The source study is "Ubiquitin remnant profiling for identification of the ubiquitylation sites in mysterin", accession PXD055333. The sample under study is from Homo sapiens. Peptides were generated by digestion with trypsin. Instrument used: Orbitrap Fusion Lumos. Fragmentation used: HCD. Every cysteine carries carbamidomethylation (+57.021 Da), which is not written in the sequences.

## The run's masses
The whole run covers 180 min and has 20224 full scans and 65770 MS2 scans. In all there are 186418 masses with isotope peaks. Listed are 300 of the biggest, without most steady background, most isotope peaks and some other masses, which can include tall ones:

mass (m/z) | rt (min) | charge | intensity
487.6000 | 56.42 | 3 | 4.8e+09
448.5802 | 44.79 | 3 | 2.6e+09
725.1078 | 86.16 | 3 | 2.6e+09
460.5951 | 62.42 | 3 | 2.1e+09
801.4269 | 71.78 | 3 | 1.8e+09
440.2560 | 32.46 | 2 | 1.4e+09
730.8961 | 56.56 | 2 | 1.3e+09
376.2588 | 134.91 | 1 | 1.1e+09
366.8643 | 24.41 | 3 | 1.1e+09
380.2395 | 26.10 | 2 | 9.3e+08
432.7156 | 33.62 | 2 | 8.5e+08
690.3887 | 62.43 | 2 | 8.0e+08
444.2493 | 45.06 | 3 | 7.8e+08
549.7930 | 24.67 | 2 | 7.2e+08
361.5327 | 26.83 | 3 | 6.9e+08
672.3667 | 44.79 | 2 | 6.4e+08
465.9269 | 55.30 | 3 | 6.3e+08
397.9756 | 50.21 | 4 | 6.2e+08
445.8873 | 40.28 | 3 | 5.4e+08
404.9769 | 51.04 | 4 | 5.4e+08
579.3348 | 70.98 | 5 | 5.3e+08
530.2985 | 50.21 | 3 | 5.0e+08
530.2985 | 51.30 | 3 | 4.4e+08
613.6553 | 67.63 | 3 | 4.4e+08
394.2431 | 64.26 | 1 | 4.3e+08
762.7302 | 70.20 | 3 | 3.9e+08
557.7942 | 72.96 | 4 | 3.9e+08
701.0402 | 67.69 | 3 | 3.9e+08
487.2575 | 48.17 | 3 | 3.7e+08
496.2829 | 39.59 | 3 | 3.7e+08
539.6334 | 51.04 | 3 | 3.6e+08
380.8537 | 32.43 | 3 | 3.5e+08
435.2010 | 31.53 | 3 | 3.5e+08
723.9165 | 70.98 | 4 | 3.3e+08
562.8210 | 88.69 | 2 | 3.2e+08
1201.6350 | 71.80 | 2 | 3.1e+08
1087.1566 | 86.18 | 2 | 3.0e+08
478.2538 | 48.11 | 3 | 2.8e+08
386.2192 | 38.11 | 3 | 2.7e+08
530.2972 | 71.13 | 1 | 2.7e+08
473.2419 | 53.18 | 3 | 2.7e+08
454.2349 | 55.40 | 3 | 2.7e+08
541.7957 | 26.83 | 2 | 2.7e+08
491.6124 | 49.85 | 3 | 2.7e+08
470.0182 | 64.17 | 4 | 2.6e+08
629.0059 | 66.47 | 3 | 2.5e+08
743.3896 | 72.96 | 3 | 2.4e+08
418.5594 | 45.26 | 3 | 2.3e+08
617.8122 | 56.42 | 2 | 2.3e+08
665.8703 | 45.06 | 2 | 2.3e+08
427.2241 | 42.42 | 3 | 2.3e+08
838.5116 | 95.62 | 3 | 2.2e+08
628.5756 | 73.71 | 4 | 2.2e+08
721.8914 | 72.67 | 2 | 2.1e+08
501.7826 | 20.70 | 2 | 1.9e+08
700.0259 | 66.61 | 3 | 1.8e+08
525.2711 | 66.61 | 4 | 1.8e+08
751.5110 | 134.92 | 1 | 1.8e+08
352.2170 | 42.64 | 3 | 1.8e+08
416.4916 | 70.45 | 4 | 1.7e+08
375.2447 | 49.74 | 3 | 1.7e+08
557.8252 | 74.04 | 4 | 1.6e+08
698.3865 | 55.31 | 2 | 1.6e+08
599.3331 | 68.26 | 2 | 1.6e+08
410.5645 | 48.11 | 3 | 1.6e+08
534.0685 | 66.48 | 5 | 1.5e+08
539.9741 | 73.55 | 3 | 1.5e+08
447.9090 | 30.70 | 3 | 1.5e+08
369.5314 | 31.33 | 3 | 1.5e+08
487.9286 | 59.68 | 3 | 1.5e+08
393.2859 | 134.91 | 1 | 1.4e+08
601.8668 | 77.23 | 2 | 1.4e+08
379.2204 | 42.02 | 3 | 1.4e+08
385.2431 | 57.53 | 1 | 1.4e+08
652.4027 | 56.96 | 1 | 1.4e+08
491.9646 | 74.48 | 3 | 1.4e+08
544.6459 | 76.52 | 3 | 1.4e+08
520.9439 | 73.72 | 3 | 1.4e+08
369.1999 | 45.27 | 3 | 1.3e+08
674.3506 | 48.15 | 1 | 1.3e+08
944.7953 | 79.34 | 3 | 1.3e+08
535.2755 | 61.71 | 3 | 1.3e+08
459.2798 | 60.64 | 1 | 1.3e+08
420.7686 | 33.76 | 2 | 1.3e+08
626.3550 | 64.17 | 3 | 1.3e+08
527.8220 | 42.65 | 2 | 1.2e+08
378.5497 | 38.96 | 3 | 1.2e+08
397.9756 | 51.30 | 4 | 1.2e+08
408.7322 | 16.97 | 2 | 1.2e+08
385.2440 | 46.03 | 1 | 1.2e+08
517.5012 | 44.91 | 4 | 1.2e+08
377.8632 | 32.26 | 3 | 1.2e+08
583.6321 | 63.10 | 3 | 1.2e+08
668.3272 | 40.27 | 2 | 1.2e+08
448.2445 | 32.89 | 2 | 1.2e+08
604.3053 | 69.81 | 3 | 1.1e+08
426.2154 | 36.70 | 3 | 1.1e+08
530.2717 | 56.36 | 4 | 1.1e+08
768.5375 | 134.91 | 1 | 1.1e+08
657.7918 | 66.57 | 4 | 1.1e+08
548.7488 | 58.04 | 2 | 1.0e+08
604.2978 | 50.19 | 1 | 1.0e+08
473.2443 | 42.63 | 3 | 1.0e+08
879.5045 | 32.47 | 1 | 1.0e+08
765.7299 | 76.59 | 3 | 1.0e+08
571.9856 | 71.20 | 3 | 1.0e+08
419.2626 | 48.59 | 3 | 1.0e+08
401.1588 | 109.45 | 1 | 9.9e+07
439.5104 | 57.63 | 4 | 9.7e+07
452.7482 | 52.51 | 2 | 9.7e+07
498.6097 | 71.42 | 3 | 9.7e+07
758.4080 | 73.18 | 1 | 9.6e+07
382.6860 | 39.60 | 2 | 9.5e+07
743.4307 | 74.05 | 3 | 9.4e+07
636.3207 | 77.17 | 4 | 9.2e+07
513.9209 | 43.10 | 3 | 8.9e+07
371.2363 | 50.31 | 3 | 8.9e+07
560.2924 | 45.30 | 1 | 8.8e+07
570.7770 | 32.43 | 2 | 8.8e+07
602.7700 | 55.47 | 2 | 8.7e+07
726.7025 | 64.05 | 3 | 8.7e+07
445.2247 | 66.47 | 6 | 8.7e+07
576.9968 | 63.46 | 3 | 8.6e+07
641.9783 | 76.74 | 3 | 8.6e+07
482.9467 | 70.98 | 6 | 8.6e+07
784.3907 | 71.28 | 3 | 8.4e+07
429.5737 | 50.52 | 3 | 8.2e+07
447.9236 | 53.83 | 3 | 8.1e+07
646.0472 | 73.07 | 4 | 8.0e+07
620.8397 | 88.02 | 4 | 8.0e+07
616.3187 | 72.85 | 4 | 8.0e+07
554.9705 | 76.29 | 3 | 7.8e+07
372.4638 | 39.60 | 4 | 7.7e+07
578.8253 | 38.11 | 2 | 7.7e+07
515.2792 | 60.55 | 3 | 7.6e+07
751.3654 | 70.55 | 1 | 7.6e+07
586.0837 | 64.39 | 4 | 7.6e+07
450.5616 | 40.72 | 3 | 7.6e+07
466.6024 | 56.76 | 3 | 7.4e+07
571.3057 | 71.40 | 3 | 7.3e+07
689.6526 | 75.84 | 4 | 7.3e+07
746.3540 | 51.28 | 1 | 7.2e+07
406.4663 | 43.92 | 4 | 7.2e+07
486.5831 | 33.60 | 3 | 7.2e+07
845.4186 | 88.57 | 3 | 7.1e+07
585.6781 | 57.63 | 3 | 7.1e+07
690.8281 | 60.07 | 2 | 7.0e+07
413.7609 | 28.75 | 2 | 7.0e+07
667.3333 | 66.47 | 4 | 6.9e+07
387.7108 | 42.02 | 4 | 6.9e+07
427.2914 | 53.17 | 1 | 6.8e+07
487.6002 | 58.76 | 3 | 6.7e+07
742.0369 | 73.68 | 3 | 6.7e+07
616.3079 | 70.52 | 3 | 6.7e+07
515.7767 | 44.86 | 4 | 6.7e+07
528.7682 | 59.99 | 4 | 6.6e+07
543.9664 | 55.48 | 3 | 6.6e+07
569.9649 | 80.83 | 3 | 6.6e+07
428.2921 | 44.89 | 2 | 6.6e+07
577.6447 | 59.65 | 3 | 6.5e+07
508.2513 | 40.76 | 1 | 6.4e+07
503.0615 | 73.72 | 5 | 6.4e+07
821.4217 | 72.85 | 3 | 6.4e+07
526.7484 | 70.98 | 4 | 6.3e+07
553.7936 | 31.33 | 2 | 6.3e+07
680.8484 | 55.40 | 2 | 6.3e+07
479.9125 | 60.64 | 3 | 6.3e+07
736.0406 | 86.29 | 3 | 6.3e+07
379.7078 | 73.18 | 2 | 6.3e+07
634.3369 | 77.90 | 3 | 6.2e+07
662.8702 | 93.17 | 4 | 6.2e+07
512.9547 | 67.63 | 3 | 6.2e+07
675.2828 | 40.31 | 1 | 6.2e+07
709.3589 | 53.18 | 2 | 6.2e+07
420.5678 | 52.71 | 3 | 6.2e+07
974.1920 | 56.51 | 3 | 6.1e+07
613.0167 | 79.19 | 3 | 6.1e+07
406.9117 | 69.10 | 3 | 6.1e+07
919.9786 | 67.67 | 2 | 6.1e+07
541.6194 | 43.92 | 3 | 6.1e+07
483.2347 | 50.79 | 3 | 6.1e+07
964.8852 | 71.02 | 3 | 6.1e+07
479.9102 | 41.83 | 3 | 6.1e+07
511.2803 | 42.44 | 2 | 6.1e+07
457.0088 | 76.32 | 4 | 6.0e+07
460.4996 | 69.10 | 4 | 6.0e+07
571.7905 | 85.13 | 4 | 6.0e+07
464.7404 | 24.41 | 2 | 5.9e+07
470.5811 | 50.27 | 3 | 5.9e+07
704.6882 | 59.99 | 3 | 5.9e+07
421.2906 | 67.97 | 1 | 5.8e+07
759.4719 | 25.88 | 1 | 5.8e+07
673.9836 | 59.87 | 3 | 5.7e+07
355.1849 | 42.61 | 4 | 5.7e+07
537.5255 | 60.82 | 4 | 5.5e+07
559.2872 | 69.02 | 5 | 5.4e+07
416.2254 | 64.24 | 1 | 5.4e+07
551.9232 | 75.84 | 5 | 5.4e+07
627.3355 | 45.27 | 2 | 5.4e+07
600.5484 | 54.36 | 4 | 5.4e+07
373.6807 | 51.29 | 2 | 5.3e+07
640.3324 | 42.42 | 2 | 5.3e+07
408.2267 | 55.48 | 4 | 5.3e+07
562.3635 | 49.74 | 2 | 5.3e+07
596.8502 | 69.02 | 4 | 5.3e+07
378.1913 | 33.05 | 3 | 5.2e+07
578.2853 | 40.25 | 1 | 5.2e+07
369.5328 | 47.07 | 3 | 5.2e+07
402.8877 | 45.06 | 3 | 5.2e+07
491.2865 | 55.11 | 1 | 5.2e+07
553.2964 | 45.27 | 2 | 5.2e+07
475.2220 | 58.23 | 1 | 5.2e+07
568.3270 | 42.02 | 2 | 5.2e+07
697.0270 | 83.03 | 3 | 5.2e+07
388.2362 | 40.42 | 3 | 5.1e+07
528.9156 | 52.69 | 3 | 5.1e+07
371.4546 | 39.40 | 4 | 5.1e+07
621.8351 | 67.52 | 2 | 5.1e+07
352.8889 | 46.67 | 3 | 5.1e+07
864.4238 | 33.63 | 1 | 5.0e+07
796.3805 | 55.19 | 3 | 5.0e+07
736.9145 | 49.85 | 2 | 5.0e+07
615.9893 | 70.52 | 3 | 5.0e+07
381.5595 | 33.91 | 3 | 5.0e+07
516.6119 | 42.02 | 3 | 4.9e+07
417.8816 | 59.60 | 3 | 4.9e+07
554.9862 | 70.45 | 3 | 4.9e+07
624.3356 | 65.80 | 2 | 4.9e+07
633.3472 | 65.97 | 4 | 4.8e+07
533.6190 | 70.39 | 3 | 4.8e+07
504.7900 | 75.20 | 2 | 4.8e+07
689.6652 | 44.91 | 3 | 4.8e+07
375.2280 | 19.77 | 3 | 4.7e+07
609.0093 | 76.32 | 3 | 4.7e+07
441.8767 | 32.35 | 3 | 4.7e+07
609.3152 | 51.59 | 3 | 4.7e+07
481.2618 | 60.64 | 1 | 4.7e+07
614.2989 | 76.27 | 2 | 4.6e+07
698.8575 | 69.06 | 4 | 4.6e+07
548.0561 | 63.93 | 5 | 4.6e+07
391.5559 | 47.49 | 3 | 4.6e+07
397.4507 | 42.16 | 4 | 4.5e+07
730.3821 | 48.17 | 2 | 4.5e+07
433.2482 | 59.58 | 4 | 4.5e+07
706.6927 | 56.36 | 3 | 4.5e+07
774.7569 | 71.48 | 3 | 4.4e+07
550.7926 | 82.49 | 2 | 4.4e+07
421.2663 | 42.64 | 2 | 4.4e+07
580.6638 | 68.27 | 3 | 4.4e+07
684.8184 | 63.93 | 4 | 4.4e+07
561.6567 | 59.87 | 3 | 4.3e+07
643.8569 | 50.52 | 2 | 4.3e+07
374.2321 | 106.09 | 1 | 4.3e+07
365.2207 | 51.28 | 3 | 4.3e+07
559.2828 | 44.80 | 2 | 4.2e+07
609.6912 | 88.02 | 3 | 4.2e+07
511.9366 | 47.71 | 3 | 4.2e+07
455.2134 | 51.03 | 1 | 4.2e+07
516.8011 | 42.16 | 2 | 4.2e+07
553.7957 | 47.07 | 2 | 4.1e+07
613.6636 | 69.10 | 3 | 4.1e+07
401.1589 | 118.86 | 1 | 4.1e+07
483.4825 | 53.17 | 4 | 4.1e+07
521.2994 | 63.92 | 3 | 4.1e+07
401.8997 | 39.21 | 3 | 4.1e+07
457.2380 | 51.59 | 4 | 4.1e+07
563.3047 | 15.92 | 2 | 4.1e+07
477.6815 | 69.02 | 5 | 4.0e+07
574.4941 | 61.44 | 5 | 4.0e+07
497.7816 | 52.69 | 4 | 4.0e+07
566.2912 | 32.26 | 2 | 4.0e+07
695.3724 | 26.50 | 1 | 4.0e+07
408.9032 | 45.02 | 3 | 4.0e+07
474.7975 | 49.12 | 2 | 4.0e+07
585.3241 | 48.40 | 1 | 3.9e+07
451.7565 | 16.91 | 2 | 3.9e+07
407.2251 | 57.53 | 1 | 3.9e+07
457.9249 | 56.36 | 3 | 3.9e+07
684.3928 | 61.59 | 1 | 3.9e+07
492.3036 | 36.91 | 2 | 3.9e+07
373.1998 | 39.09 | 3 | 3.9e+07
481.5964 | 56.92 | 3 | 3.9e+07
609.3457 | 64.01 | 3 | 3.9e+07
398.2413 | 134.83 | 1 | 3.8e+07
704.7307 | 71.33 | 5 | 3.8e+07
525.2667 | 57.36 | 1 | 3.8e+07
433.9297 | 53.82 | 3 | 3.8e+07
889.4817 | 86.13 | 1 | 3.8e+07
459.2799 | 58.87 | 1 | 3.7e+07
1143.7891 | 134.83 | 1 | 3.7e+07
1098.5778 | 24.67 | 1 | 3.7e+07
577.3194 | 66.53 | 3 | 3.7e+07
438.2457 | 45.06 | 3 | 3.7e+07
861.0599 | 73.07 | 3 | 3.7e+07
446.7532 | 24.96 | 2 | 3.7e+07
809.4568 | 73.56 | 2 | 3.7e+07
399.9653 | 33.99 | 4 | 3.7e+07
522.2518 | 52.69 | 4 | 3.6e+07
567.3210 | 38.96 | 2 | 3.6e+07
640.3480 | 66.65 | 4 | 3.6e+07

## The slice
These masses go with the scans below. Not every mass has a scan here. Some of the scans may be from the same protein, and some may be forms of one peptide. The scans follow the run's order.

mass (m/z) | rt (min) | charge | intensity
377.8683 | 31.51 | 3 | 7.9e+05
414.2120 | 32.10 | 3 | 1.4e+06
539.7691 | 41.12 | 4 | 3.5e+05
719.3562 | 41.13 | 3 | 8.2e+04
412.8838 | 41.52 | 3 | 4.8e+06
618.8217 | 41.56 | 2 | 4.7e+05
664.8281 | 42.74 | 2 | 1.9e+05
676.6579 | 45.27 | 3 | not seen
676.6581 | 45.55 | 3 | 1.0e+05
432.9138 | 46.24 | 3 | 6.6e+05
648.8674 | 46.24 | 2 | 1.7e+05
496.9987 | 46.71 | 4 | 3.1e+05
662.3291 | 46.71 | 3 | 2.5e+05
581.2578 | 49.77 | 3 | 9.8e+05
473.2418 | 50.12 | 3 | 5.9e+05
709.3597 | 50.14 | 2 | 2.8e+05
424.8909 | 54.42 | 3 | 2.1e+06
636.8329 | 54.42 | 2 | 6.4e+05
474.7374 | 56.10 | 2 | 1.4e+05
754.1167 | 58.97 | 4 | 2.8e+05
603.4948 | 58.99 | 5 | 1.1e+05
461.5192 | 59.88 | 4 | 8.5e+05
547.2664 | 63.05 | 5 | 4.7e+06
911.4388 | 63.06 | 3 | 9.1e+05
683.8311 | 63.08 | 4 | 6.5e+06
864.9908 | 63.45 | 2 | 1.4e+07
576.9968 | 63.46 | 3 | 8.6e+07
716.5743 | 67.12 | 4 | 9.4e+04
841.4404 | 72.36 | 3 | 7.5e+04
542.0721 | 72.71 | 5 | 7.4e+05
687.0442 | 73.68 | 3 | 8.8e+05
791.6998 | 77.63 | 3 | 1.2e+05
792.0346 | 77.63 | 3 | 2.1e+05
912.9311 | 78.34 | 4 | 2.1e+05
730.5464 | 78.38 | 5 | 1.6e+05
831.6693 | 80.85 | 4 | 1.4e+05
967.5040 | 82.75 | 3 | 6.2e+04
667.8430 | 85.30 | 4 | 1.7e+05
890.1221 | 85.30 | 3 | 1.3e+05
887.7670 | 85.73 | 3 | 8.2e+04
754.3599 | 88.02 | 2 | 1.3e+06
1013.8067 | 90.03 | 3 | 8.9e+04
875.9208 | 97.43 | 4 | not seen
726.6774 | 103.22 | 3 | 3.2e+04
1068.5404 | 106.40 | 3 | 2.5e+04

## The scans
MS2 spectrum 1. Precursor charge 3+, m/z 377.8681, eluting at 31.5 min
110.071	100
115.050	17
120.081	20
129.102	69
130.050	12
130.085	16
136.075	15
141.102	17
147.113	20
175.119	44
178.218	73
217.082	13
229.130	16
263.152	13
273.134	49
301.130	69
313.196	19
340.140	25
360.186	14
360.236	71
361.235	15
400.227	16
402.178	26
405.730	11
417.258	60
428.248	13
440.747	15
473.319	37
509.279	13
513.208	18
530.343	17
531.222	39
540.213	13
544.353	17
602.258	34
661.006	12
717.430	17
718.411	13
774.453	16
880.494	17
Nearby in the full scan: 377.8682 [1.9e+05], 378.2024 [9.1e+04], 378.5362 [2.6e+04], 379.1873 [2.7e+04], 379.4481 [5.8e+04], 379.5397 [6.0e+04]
Interpretation: HYTEAIK[+114.0429]R
Certainty: confident
From: Stress-induced-phosphoprotein 1 (STIP1, P31948)
Annotated peaks:
175.119 y1
417.258 y2
530.343 y3
301.130 b2
402.178 b3
531.222 b4
602.258 b5
400.227 y2-NH3
513.208 b4-H2O
273.134 a2
110.071 imm. H
136.075 imm. Y

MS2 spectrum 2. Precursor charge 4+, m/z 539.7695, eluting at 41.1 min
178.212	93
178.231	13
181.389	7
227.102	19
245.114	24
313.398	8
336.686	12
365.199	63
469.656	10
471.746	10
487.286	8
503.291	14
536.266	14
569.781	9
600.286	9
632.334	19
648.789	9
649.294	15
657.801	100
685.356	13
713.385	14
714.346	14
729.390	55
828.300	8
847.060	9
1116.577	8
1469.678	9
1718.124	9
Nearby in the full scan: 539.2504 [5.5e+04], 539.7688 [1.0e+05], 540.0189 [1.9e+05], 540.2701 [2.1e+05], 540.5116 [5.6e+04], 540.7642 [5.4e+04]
Interpretation: KETKPEPMEEDLPENK[+114.0429]K
Certainty: fairly confident
Alternative assignments: KETKPEPMEEDLPENKK[+114.0429], doubtful
From: Stress-induced-phosphoprotein 1 (STIP1, P31948)
Annotated peaks, taking the likeliest candidate:
503.291 y3
632.334 y4
729.390 y5
365.199 y5++
487.286 b4
713.385 b6
600.286 b10++
657.801 b11++
714.346 b12++
648.789 b11-H2O++
649.294 b11-NH3++
227.102 int PE

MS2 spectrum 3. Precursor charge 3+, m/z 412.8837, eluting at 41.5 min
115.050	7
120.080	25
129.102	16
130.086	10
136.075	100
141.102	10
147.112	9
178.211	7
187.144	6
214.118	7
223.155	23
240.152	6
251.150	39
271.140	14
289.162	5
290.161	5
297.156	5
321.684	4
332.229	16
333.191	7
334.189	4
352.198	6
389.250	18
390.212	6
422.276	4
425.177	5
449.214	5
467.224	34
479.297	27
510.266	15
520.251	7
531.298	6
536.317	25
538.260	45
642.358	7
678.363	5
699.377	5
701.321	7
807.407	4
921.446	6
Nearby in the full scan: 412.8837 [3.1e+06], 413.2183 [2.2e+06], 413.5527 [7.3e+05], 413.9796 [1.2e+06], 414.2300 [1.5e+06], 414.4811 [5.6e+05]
Interpretation: HLTDAYFK[+114.0429]K
Certainty: confident
From: Large ribosomal subunit protein eL6 (RPL6, Q02878)
Annotated peaks:
147.112 y1
389.250 y2
536.317 y3
699.377 y4
251.150 b2
352.198 b3
467.224 b4
538.260 b5
701.321 b6
129.102 y1-H2O
130.086 y1-NH3
334.189 b3-H2O
449.214 b4-H2O
520.251 b5-H2O
223.155 a2
510.266 a5
390.212 int FK[+114.0429]
120.080 imm. F
136.075 imm. Y

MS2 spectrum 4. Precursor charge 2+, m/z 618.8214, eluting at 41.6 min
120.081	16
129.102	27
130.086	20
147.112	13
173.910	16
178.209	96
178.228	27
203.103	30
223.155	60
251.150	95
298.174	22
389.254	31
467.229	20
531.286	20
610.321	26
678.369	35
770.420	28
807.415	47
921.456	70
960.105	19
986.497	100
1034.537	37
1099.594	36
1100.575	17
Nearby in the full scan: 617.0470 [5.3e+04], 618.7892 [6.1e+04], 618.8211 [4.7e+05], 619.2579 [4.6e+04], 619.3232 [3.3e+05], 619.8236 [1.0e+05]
The same neutral mass as scan 3, in a different charge state and at about the same time. Recurring here: scan 3's b2, b4, y1 and y2.
Interpretation: HLTDAYFK[+114.0429]K
Certainty: confident
From: Large ribosomal subunit protein eL6 (RPL6, Q02878)
Annotated peaks:
147.112 y1
389.254 y2
770.420 y5
986.497 y7
1099.594 y8
251.150 b2
467.229 b4
129.102 y1-H2O
130.086 y1-NH3
223.155 a2
120.081 imm. F

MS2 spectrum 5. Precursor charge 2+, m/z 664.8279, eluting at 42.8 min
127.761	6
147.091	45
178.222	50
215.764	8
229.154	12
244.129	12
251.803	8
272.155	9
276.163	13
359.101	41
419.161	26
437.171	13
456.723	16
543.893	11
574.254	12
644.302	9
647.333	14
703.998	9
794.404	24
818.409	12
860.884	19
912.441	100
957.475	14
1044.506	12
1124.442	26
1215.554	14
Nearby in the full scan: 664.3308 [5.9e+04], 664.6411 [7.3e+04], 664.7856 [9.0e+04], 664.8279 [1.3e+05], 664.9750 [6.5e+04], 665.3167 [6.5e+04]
Interpretation: IGNSYFK[+114.0429]EEK
Certainty: tentative
Alternative assignments: IGNSYFKEEK[+114.0429], tentative
From: Stress-induced-phosphoprotein 1 (STIP1, P31948)
Annotated peaks, taking the likeliest candidate:
647.333 y4
794.404 y5
957.475 y6
1044.506 y7
1215.554 y9

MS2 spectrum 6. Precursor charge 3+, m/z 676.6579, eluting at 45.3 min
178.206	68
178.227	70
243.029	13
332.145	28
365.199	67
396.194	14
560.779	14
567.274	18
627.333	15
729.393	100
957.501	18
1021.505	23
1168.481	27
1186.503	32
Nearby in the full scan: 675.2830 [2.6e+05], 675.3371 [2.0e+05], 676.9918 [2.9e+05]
Interpretation: ETKPEPMEEDLPENK[+114.0429]K
Certainty: tentative
From: Stress-induced-phosphoprotein 1 (STIP1, P31948), if the peptide is right
Annotated peaks:
729.393 y5
365.199 y5++
957.501 y7
1186.503 b10
567.274 b5-H2O
1168.481 b10-H2O

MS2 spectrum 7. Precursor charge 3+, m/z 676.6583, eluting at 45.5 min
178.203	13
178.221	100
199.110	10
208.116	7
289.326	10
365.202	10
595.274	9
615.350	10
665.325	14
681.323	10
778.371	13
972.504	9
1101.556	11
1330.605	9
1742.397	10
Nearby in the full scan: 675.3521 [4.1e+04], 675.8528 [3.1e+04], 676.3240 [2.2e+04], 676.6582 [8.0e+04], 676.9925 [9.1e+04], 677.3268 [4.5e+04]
Interpretation: ETK[+114.0429]PEPMEEDLPENKK
Certainty: fairly confident
From: Stress-induced-phosphoprotein 1 (STIP1, P31948)
Annotated peaks:
615.350 y5
972.504 y8
1101.556 y9
665.325 y11++
778.371 y13++
681.323 b5-H2O

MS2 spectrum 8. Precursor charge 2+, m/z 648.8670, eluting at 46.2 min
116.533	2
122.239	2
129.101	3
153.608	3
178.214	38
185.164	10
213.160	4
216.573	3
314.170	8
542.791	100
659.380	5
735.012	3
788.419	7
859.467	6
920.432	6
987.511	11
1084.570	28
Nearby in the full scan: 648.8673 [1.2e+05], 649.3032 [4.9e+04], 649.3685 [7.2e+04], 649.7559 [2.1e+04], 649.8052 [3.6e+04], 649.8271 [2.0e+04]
Interpretation: VIPGAAEK[+114.0429]IER
Certainty: confident
From: Septin-2 (SEPTIN2, Q15019)
Annotated peaks:
659.380 y4
788.419 y5
859.467 y6
987.511 y8
1084.570 y9
542.791 y9++
213.160 b2
185.164 a2

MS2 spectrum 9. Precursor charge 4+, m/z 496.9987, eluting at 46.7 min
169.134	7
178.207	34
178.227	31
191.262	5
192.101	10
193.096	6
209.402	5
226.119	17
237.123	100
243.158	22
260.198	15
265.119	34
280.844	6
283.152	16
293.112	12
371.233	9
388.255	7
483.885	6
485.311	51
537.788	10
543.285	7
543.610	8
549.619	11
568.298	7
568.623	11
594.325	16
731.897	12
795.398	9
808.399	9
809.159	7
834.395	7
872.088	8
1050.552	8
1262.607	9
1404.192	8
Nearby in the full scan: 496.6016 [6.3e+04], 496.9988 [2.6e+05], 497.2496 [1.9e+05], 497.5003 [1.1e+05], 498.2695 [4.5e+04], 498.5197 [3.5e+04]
Interpretation: TYEEGLK[+114.0429]HEANNPQLK
Certainty: fairly confident
From: Stress-induced-phosphoprotein 1 (STIP1, P31948)
Annotated peaks:
260.198 y2
388.255 y3
485.311 y4
243.158 y4++
731.897 y12++
265.119 b2
371.233 y3-NH3
237.123 a2
226.119 int PQ
293.112 int YE

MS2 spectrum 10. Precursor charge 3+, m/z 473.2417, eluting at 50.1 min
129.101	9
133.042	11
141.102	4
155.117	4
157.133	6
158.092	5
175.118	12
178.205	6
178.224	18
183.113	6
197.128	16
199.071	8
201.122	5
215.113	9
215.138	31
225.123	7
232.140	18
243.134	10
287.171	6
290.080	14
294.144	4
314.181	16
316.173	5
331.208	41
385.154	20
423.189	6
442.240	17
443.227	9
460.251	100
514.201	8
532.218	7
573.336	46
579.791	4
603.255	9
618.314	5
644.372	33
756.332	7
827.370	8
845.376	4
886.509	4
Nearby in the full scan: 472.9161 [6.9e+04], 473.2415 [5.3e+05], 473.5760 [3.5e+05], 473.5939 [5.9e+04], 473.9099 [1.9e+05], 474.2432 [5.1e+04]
Interpretation: ELCEK[+114.0429]AIEVGR
Certainty: confident
From: Stress-induced-phosphoprotein 1 (STIP1, P31948)
Annotated peaks:
175.118 y1
232.140 y2
331.208 y3
460.251 y4
573.336 y5
287.171 y5++
644.372 y6
886.509 y7
243.134 b2
845.376 b6
158.092 y1-NH3
215.113 y2-NH3
314.181 y3-NH3
442.240 y4-H2O
443.227 y4-NH3
225.123 b2-H2O
385.154 b3-H2O
514.201 b4-H2O
756.332 b5-H2O
827.370 b6-H2O
215.138 a2
290.080 int CE
532.218 int CEK[+114.0429]
603.255 int CEK[+114.0429]A
133.042 imm. C(cam)

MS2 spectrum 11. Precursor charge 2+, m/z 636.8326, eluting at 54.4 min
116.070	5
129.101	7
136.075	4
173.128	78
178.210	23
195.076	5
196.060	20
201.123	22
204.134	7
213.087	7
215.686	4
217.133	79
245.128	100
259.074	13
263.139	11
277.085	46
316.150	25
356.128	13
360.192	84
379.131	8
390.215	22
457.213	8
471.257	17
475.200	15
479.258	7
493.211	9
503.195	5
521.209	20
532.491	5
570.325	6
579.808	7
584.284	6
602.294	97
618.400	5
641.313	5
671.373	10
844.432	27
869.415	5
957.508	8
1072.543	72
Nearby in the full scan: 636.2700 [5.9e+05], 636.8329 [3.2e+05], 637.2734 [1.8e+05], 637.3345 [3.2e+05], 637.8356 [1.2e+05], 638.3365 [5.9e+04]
Interpretation: TVDLK[+114.0429]PDWGK
Certainty: confident
From: Stress-induced-phosphoprotein 1 (STIP1, P31948)
Annotated peaks:
204.134 y2
390.215 y3
602.294 y5
844.432 y6
957.508 y7
479.258 y7++
1072.543 y8
201.123 b2
316.150 b3
671.373 b5
129.101 y1-H2O
584.284 y5-H2O
173.128 a2
213.087 int PD
471.257 int DLK[+114.0429]
570.325 int VDLK[+114.0429]

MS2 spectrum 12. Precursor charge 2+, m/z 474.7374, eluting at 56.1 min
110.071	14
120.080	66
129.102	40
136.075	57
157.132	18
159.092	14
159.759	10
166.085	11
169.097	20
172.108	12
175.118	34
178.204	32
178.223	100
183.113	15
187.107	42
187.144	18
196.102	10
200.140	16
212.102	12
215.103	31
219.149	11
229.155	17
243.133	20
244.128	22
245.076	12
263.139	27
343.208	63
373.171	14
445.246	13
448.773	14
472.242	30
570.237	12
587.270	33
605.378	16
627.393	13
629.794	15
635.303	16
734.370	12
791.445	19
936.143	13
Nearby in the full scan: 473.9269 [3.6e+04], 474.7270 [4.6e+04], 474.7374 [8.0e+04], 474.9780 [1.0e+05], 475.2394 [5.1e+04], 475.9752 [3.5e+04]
Interpretation: unknown

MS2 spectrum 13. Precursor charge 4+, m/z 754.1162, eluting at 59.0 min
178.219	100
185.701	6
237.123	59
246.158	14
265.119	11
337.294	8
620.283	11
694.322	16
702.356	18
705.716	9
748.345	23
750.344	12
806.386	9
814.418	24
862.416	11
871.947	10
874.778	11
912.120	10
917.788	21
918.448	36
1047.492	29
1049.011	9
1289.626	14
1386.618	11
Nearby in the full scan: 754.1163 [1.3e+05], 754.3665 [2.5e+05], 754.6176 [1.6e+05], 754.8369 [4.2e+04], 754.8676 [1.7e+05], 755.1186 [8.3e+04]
Interpretation: TYEEGLKHEANNPQLK[+114.0429]EGLQNMEAR
Certainty: fairly confident
From: Stress-induced-phosphoprotein 1 (STIP1, P31948)
Annotated peaks:
246.158 y2
620.283 y5
748.345 y6
918.448 y8
1047.492 y9
1289.626 y10
814.418 y13++
265.119 b2
1386.618 b12
806.386 b14++
237.123 a2

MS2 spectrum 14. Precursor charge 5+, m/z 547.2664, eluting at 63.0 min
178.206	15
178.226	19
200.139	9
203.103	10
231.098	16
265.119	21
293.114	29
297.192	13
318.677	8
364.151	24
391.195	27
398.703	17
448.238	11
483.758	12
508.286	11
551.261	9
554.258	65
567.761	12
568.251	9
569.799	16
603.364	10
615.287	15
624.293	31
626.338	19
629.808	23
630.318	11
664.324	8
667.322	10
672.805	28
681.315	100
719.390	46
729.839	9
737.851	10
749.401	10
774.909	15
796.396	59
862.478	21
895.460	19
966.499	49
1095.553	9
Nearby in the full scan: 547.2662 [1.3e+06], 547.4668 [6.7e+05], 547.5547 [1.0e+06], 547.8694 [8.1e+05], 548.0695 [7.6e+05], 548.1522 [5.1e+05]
Interpretation: NLHDALSGHTSNNIYEAVK[+114.0429]YSER
Certainty: fairly confident
From: Elongator complex protein 3 (ELP3, Q9H9T3)
Annotated peaks:
391.195 y3
554.258 y4
796.396 y5
398.703 y5++
895.460 y6
448.238 y6++
966.499 y7
483.758 y7++
1095.553 y8
629.808 y9++
551.261 b5
624.293 b12++
681.315 b13++
737.851 b14++
615.287 b12-H2O++
672.805 b13-NH3++
200.139 a2
265.119 int YE-CO
293.114 int YE
364.151 int YEA

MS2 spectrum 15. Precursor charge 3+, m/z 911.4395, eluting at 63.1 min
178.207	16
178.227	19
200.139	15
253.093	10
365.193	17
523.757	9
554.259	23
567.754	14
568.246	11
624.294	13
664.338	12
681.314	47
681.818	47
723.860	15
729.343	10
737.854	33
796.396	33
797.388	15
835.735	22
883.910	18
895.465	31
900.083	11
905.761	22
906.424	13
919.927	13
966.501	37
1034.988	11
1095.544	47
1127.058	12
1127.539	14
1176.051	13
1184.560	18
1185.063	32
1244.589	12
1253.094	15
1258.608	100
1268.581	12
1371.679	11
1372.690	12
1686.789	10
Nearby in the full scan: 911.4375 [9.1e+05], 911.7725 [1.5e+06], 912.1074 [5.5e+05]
Same neutral mass as scan 14, in a different charge state and at about the same time. Shared peaks include that scan's b12++, b13++, b14++, y4, y5, y6, y7 and y8.
Interpretation: NLHDALSGHTSNNIYEAVK[+114.0429]YSER
Certainty: confident
From: Elongator complex protein 3 (ELP3, Q9H9T3)
Annotated peaks:
554.259 y4
796.396 y5
895.465 y6
966.501 y7
1095.544 y8
1258.608 y9
1371.679 y10
1686.789 y13
1034.988 y17++
1127.058 y19++
1184.560 y20++
1253.094 y21++
835.735 y21+++
365.193 b3
664.338 b6
523.757 b10++
624.294 b12++
681.314 b13++
737.854 b14++
883.910 b16++
1176.051 y20-NH3++
1244.589 y21-NH3++
729.343 b14-NH3++
200.139 a2
905.761 parent-NH3+++
253.093 int HD
681.818 b13++ M+1
1185.063 y20++ M+1
1372.690 y10 M+1

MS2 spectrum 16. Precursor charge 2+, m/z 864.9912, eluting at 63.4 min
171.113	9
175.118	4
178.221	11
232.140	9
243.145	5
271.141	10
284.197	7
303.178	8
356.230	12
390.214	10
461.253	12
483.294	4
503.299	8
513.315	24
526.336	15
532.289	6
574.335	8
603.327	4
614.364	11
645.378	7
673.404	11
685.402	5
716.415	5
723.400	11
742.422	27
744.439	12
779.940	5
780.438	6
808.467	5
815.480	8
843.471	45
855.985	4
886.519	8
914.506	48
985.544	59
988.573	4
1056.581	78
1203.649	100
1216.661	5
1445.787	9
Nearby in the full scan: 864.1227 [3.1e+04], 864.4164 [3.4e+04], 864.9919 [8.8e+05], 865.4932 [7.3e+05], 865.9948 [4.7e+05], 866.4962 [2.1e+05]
Interpretation: AVLK[+114.0429]FAAATGATPIAGR
Certainty: confident
From: Small ribosomal subunit protein uS2 (RPSA, P08865) (or a close relative)
Annotated peaks:
175.118 y1
232.140 y2
303.178 y3
513.315 y5
614.364 y6
685.402 y7
742.422 y8
843.471 y9
914.506 y10
985.544 y11
1056.581 y12
1203.649 y13
1445.787 y14
723.400 y14++
779.940 y15++
171.113 b2
284.197 b3
526.336 b4
673.404 b5
744.439 b6
815.480 b7
886.519 b8
1216.661 b12
855.985 parent-H2O++
356.230 int LK[+114.0429]
390.214 int K[+114.0429]F
461.253 int K[+114.0429]FA
503.299 int LK[+114.0429]F
532.289 int K[+114.0429]FAA
574.335 int LK[+114.0429]FA
780.438 y15++ M+1

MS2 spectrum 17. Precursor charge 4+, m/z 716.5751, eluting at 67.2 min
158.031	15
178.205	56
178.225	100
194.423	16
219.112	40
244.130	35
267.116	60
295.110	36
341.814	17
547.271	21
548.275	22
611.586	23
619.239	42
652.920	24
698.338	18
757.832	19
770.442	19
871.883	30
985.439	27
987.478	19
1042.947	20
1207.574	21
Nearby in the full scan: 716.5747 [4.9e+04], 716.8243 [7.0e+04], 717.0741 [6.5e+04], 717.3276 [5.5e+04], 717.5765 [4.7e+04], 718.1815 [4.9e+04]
Interpretation: YMIMK[+114.0429]NPEVEFCGYTTTHPSESK
Certainty: fairly confident
From: DNA-directed RNA polymerases I and III subunit RPAC2 (POLR1D, P0DPB6)
Annotated peaks:
547.271 y5
987.478 y9
1207.574 y11
757.832 y13++
871.883 y15++
295.110 b2
267.116 a2

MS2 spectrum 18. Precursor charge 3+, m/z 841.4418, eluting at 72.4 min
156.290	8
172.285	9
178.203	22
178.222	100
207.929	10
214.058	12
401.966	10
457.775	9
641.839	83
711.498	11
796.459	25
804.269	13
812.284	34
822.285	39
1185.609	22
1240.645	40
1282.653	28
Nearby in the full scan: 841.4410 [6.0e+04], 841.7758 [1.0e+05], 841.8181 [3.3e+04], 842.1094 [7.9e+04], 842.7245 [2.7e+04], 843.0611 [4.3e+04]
Interpretation: FLEHK[+114.0429]GPVFAPPYEPLPENVK
Certainty: tentative
From: DNA topoisomerase 1 (TOP1, P11387), if the peptide is right
Annotated peaks:
796.459 y7
1185.609 y10
1282.653 y11
641.839 y11++
1240.645 b10

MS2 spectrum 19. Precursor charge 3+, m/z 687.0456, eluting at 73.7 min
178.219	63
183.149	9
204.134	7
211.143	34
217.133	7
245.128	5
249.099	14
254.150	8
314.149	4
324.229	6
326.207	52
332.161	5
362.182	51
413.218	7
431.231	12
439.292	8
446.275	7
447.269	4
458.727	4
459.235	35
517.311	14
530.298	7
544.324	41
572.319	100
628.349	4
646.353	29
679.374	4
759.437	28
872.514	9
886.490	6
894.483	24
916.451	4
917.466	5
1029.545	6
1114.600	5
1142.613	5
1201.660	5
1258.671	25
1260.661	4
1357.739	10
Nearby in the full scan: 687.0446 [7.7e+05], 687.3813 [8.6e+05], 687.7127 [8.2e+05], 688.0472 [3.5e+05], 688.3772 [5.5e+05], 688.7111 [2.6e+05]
Interpretation: ASIPFSVVGSNQLIEAK[+114.0429]GK
Certainty: confident
From: Septin-2 (SEPTIN2, Q15019)
Annotated peaks:
204.134 y2
446.275 y3
517.311 y4
646.353 y5
759.437 y6
872.514 y7
1201.660 y10
1258.671 y11
1357.739 y12
679.374 y12++
894.483 y16++
628.349 y5-H2O
254.150 b3-H2O
314.149 int PFS-H2O
332.161 int PFS
431.231 int PFSV
530.298 int PFSVV

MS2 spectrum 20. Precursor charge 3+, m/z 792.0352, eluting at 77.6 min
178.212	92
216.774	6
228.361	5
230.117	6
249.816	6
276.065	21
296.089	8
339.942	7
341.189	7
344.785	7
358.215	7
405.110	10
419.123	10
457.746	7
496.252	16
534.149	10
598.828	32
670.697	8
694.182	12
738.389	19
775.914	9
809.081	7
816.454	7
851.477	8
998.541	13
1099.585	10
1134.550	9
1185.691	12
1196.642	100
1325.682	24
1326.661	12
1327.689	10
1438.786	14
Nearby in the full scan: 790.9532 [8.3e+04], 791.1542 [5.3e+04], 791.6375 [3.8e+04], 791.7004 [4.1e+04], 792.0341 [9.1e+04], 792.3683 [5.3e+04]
Interpretation: DCEECIQLEPTFIK[+114.0429]GYTR picked at isotope +1
Certainty: confident
From: Stress-induced-phosphoprotein 1 (STIP1, P31948)
Annotated peaks:
496.252 y4
738.389 y5
851.477 y6
998.541 y7
1099.585 y8
1196.642 y9
598.828 y9++
1325.682 y10
1438.786 y11
276.065 b2
405.110 b3
534.149 b4
694.182 b5
419.123 int CEE

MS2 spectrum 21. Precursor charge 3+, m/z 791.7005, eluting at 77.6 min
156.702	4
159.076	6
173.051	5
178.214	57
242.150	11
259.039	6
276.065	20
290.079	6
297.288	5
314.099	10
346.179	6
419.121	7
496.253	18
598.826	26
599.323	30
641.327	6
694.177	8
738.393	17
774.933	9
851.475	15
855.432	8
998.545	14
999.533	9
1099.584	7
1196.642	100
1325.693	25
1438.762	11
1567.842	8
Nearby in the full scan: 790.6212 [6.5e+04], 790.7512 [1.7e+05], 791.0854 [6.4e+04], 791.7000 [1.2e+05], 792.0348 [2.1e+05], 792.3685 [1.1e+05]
Interpretation: DCEECIQLEPTFIK[+114.0429]GYTR
Certainty: confident
From: Stress-induced-phosphoprotein 1 (STIP1, P31948)
Annotated peaks:
496.253 y4
738.393 y5
851.475 y6
998.545 y7
1099.584 y8
1196.642 y9
598.826 y9++
1325.693 y10
1438.762 y11
276.065 b2
694.177 b5
242.150 int IQ
290.079 int CE
346.179 int PTF
419.121 int CEE
599.323 y9++ M+1

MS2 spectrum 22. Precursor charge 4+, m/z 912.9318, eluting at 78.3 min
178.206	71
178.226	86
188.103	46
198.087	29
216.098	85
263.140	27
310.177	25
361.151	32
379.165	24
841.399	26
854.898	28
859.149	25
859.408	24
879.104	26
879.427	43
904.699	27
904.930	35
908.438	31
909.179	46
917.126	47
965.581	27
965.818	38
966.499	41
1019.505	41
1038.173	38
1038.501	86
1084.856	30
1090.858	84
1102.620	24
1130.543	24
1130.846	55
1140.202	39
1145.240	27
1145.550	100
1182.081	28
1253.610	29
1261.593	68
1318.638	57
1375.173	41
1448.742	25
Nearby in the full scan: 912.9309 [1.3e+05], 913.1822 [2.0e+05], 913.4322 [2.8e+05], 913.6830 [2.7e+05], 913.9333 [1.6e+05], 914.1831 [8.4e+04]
Interpretation: NTYGTGCFLLCNTGHK[+114.0429]CVFSDHGLLTTVAYK
Certainty: fairly confident
From: Glycerol kinase (GK, P32189) (or a close relative)
Annotated peaks:
310.177 y2
965.581 y9
1102.620 y10
1261.593 y21++
841.399 y21+++
879.104 y22+++
965.818 y24+++
1038.173 y26+++
1090.858 y28+++
216.098 b2
379.165 b3
198.087 b2-H2O
361.151 b3-H2O
188.103 a2
908.438 parent-H2O++++
1038.501 y26+++ M+1

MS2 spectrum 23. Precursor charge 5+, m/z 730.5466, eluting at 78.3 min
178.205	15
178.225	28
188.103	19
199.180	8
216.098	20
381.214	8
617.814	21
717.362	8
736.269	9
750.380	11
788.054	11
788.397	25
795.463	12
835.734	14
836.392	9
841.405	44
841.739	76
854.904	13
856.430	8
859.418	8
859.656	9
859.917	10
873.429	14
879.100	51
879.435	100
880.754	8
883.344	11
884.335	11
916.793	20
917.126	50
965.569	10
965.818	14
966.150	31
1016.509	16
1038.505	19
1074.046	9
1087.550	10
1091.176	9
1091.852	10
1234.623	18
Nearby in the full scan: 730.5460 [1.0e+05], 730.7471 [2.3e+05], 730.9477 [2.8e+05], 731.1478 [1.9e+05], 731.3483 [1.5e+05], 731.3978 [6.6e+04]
The same neutral mass as scan 22, in a different charge state and at about the same time. Recurring here: scan 22's b2, y9, y21+++, y22+++ and y24+++.
Interpretation: NTYGTGCFLLCNTGHK[+114.0429]CVFSDHGLLTTVAYK
Certainty: fairly confident
From: Glycerol kinase (GK, P32189) (or a close relative)
Annotated peaks:
381.214 y3
795.463 y7
965.569 y9
1074.046 y18++
788.054 y20+++
841.405 y21+++
879.100 y22+++
916.793 y23+++
965.818 y24+++
216.098 b2
736.269 b7-H2O
883.344 b8-H2O
884.335 b8-NH3
188.103 a2
841.739 y21+++ M+1
879.435 y22+++ M+1
917.126 y23+++ M+1
966.150 y24+++ M+1

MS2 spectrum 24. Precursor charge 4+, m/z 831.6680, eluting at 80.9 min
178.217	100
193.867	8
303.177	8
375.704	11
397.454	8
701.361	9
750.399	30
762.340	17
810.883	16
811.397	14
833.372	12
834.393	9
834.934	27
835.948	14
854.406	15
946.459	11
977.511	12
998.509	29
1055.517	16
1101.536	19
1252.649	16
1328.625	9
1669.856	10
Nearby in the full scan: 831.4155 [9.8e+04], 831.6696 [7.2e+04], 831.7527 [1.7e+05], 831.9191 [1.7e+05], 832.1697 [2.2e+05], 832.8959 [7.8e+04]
Interpretation: [+42.0106]-SK[+114.0429]QQPTQFINPETPGYVGFANLPNQVHR
Certainty: fairly confident
From: Septin-2 (SEPTIN2, Q15019)
Annotated peaks:
750.399 y6
375.704 y6++
977.511 y8
1252.649 y11
834.934 y15++
998.509 y18++
1055.517 y19++
1101.536 b8
701.361 int PTQFIN

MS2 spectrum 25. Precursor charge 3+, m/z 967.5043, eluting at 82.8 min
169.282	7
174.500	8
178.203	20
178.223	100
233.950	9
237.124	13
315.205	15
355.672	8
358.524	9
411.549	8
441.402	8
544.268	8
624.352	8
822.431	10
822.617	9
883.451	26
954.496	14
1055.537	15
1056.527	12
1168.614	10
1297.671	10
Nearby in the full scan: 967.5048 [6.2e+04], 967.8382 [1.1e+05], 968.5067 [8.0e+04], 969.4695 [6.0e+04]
Interpretation: TYNASITLQQQLK[+114.0429]ELTAPDENIPAK
Certainty: fairly confident
From: DNA topoisomerase 1 (TOP1, P11387)
Annotated peaks:
315.205 y3
883.451 y8
954.496 y9
1055.537 y10
1168.614 y11
1297.671 y12
237.124 a2

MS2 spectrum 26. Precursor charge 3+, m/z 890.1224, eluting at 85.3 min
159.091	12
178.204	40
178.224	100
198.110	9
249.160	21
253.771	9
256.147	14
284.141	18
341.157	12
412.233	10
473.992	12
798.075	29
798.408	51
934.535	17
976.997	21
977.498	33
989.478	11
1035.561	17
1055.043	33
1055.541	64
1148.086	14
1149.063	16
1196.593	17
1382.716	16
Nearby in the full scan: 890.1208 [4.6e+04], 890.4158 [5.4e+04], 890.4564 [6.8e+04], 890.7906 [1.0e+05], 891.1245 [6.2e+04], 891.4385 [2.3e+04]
Interpretation: LYPWGVVEVENPEHNDFLK[+114.0429]LR
Certainty: fairly confident
From: Septin-2 (SEPTIN2, Q15019)
Annotated peaks:
1382.716 y10
976.997 y15++
1055.043 y17++
1148.086 y18++
1196.593 y19++
798.075 y19+++
249.160 a2
159.091 imm. W
798.408 y19+++ M+1
977.498 y15++ M+1
1055.541 y17++ M+1

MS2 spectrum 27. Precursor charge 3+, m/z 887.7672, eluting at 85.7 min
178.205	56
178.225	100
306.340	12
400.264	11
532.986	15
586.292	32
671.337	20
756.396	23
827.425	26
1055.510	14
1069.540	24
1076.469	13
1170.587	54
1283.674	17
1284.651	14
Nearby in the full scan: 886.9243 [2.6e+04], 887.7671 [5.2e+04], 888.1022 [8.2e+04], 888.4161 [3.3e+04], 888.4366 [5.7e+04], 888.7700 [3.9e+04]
Interpretation: AK[+114.0429]ELDPTNMTYITNQAAVYFEK
Certainty: fairly confident
From: Stress-induced-phosphoprotein 1 (STIP1, P31948)
Annotated peaks:
586.292 y4
756.396 y6
1069.540 y9
1170.587 y10
1283.674 y11
671.337 b5

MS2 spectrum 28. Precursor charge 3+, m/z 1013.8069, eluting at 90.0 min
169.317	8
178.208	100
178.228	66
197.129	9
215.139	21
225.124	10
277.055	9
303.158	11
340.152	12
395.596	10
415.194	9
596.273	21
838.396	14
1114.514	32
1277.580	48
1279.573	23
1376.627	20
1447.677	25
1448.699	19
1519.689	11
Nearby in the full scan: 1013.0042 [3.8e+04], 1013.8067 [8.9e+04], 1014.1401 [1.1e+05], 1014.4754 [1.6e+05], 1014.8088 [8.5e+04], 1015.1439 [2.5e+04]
Interpretation: ELDPTNMTYITNQAAVYFEK[+114.0429]GDYNK
Certainty: fairly confident
From: Stress-induced-phosphoprotein 1 (STIP1, P31948)
Annotated peaks:
596.273 y5
838.396 y6
1114.514 y8
1277.580 y9
1376.627 y10
1447.677 y11
1279.573 b11
225.124 b2-H2O
340.152 b3-H2O
215.139 a2
415.194 int K[+114.0429]GD

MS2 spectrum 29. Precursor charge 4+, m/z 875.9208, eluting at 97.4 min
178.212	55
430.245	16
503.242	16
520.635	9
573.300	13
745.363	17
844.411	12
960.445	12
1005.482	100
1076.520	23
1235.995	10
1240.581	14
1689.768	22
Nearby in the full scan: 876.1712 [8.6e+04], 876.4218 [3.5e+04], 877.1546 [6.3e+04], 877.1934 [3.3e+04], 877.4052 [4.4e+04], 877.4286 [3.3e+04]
Interpretation: LAK[+114.0429]EVGTSYGCYFVPAFSGLYAPYWEPSAR
Certainty: tentative
From: Glycerol kinase (GK, P32189) (or a close relative), if the peptide is right
Annotated peaks:
430.245 y4
745.363 y6
1005.482 y8
503.242 y8++
1076.520 y9
573.300 int PAFSGL

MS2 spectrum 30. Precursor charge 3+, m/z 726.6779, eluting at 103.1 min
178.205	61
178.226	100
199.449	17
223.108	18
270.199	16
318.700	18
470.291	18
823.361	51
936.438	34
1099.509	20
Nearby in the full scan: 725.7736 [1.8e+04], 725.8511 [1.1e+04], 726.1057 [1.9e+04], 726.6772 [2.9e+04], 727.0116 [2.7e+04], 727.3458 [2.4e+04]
Interpretation: DCFK[+114.0429]TIISYIDEQFER
Certainty: tentative
From: Septin-2 (SEPTIN2, Q15019), if the peptide is right
Annotated peaks:
823.361 y6
936.438 y7
1099.509 y8

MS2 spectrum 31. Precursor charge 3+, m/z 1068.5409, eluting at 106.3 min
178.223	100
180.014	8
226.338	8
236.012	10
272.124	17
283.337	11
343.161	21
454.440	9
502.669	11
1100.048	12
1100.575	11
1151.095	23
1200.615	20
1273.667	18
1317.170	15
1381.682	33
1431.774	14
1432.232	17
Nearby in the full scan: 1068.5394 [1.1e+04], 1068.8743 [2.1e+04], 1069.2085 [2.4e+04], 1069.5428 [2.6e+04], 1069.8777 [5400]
Interpretation: [+42.0106]-ASAAVESFVTK[+114.0429]QLDLLELERDAEVEER
Certainty: tentative
From: DNA-binding protein SMUBP-2 (IGHMBP2, P38935), if the peptide is right
Annotated peaks:
1100.048 y17++
1273.667 y20++
1317.170 y21++
1381.682 y22++
272.124 b3
343.161 b4

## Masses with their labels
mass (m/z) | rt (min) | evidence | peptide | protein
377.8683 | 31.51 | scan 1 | HYTEAIK[+114.0429]R | STIP1
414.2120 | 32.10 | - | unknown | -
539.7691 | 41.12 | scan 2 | KETKPEPMEEDLPENK[+114.0429]K (site uncertain) | STIP1
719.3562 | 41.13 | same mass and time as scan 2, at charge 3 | KETKPEPMEEDLPENK[+114.0429]K (site uncertain) | STIP1
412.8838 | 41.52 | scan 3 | HLTDAYFK[+114.0429]K | RPL6
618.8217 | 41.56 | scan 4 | HLTDAYFK[+114.0429]K | RPL6
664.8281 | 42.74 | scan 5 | IGNSYFK[+114.0429]EEK (site uncertain) | STIP1
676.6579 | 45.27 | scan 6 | ETKPEPMEEDLPENK[+114.0429]K (uncertain) | STIP1, if the peptide is right
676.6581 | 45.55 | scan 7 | ETK[+114.0429]PEPMEEDLPENKK | STIP1
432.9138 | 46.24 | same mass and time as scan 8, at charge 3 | VIPGAAEK[+114.0429]IER | SEPTIN2
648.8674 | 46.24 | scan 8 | VIPGAAEK[+114.0429]IER | SEPTIN2
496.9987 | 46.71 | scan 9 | TYEEGLK[+114.0429]HEANNPQLK | STIP1
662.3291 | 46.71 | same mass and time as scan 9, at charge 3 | TYEEGLK[+114.0429]HEANNPQLK | STIP1
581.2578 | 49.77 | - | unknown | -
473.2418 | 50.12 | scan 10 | ELCEK[+114.0429]AIEVGR | STIP1
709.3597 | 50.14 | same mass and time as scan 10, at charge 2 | ELCEK[+114.0429]AIEVGR | STIP1
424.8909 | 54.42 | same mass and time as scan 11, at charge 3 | TVDLK[+114.0429]PDWGK | STIP1
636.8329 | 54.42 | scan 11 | TVDLK[+114.0429]PDWGK | STIP1
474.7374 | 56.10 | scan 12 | unknown | -
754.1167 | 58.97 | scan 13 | TYEEGLKHEANNPQLK[+114.0429]EGLQNMEAR | STIP1
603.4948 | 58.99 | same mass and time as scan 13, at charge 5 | TYEEGLKHEANNPQLK[+114.0429]EGLQNMEAR | STIP1
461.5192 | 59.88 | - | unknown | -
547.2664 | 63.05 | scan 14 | NLHDALSGHTSNNIYEAVK[+114.0429]YSER | ELP3
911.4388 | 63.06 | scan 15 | NLHDALSGHTSNNIYEAVK[+114.0429]YSER | ELP3
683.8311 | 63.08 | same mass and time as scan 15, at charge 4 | NLHDALSGHTSNNIYEAVK[+114.0429]YSER | ELP3
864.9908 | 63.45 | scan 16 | AVLK[+114.0429]FAAATGATPIAGR | RPSA (or a close relative)
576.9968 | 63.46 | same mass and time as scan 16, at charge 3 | AVLK[+114.0429]FAAATGATPIAGR | RPSA (or a close relative)
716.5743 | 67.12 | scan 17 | YMIMK[+114.0429]NPEVEFCGYTTTHPSESK | POLR1D
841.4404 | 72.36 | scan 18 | FLEHK[+114.0429]GPVFAPPYEPLPENVK (uncertain) | TOP1, if the peptide is right
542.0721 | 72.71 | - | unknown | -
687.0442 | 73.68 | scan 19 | ASIPFSVVGSNQLIEAK[+114.0429]GK | SEPTIN2
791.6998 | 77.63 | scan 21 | DCEECIQLEPTFIK[+114.0429]GYTR | STIP1
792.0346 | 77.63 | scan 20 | DCEECIQLEPTFIK[+114.0429]GYTR picked at isotope +1 | STIP1
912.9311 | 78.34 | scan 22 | NTYGTGCFLLCNTGHK[+114.0429]CVFSDHGLLTTVAYK | GK (or a close relative)
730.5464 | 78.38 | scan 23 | NTYGTGCFLLCNTGHK[+114.0429]CVFSDHGLLTTVAYK | GK (or a close relative)
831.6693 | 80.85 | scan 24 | [+42.0106]-SK[+114.0429]QQPTQFINPETPGYVGFANLPNQVHR | SEPTIN2
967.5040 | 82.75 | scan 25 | TYNASITLQQQLK[+114.0429]ELTAPDENIPAK | TOP1
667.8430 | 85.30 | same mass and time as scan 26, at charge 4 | LYPWGVVEVENPEHNDFLK[+114.0429]LR | SEPTIN2
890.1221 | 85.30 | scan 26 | LYPWGVVEVENPEHNDFLK[+114.0429]LR | SEPTIN2
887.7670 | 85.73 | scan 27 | AK[+114.0429]ELDPTNMTYITNQAAVYFEK | STIP1
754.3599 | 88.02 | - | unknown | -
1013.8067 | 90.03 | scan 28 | ELDPTNMTYITNQAAVYFEK[+114.0429]GDYNK | STIP1
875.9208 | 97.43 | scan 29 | LAK[+114.0429]EVGTSYGCYFVPAFSGLYAPYWEPSAR (uncertain) | GK (or a close relative), if the peptide is right
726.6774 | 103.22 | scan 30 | DCFK[+114.0429]TIISYIDEQFER (uncertain) | SEPTIN2, if the peptide is right
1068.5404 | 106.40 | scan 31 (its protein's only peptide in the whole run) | [+42.0106]-ASAAVESFVTK[+114.0429]QLDLLELERDAEVEER (uncertain) | IGHMBP2, if the peptide is right (rests on one peptide)

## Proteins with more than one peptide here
- Scans 1, 2, 5, 7, 9, 10, 11, 13, 20, 21, 27 and 28: 11 peptides of Stress-induced-phosphoprotein 1 (STIP1, P31948). These scans cover residues 64-73, 94-118, 207-223, 251-277, 280-290, 306-315, 382-389 and 416-433 of its 543 residues. Scan 6 may belong here too.
- Scans 8, 19, 24 and 26: 4 peptides of Septin-2 (SEPTIN2, Q15019). These scans cover residues 2-29, 67-77, 233-251 and 257-277 of its 361 residues. Scan 30 may belong here too.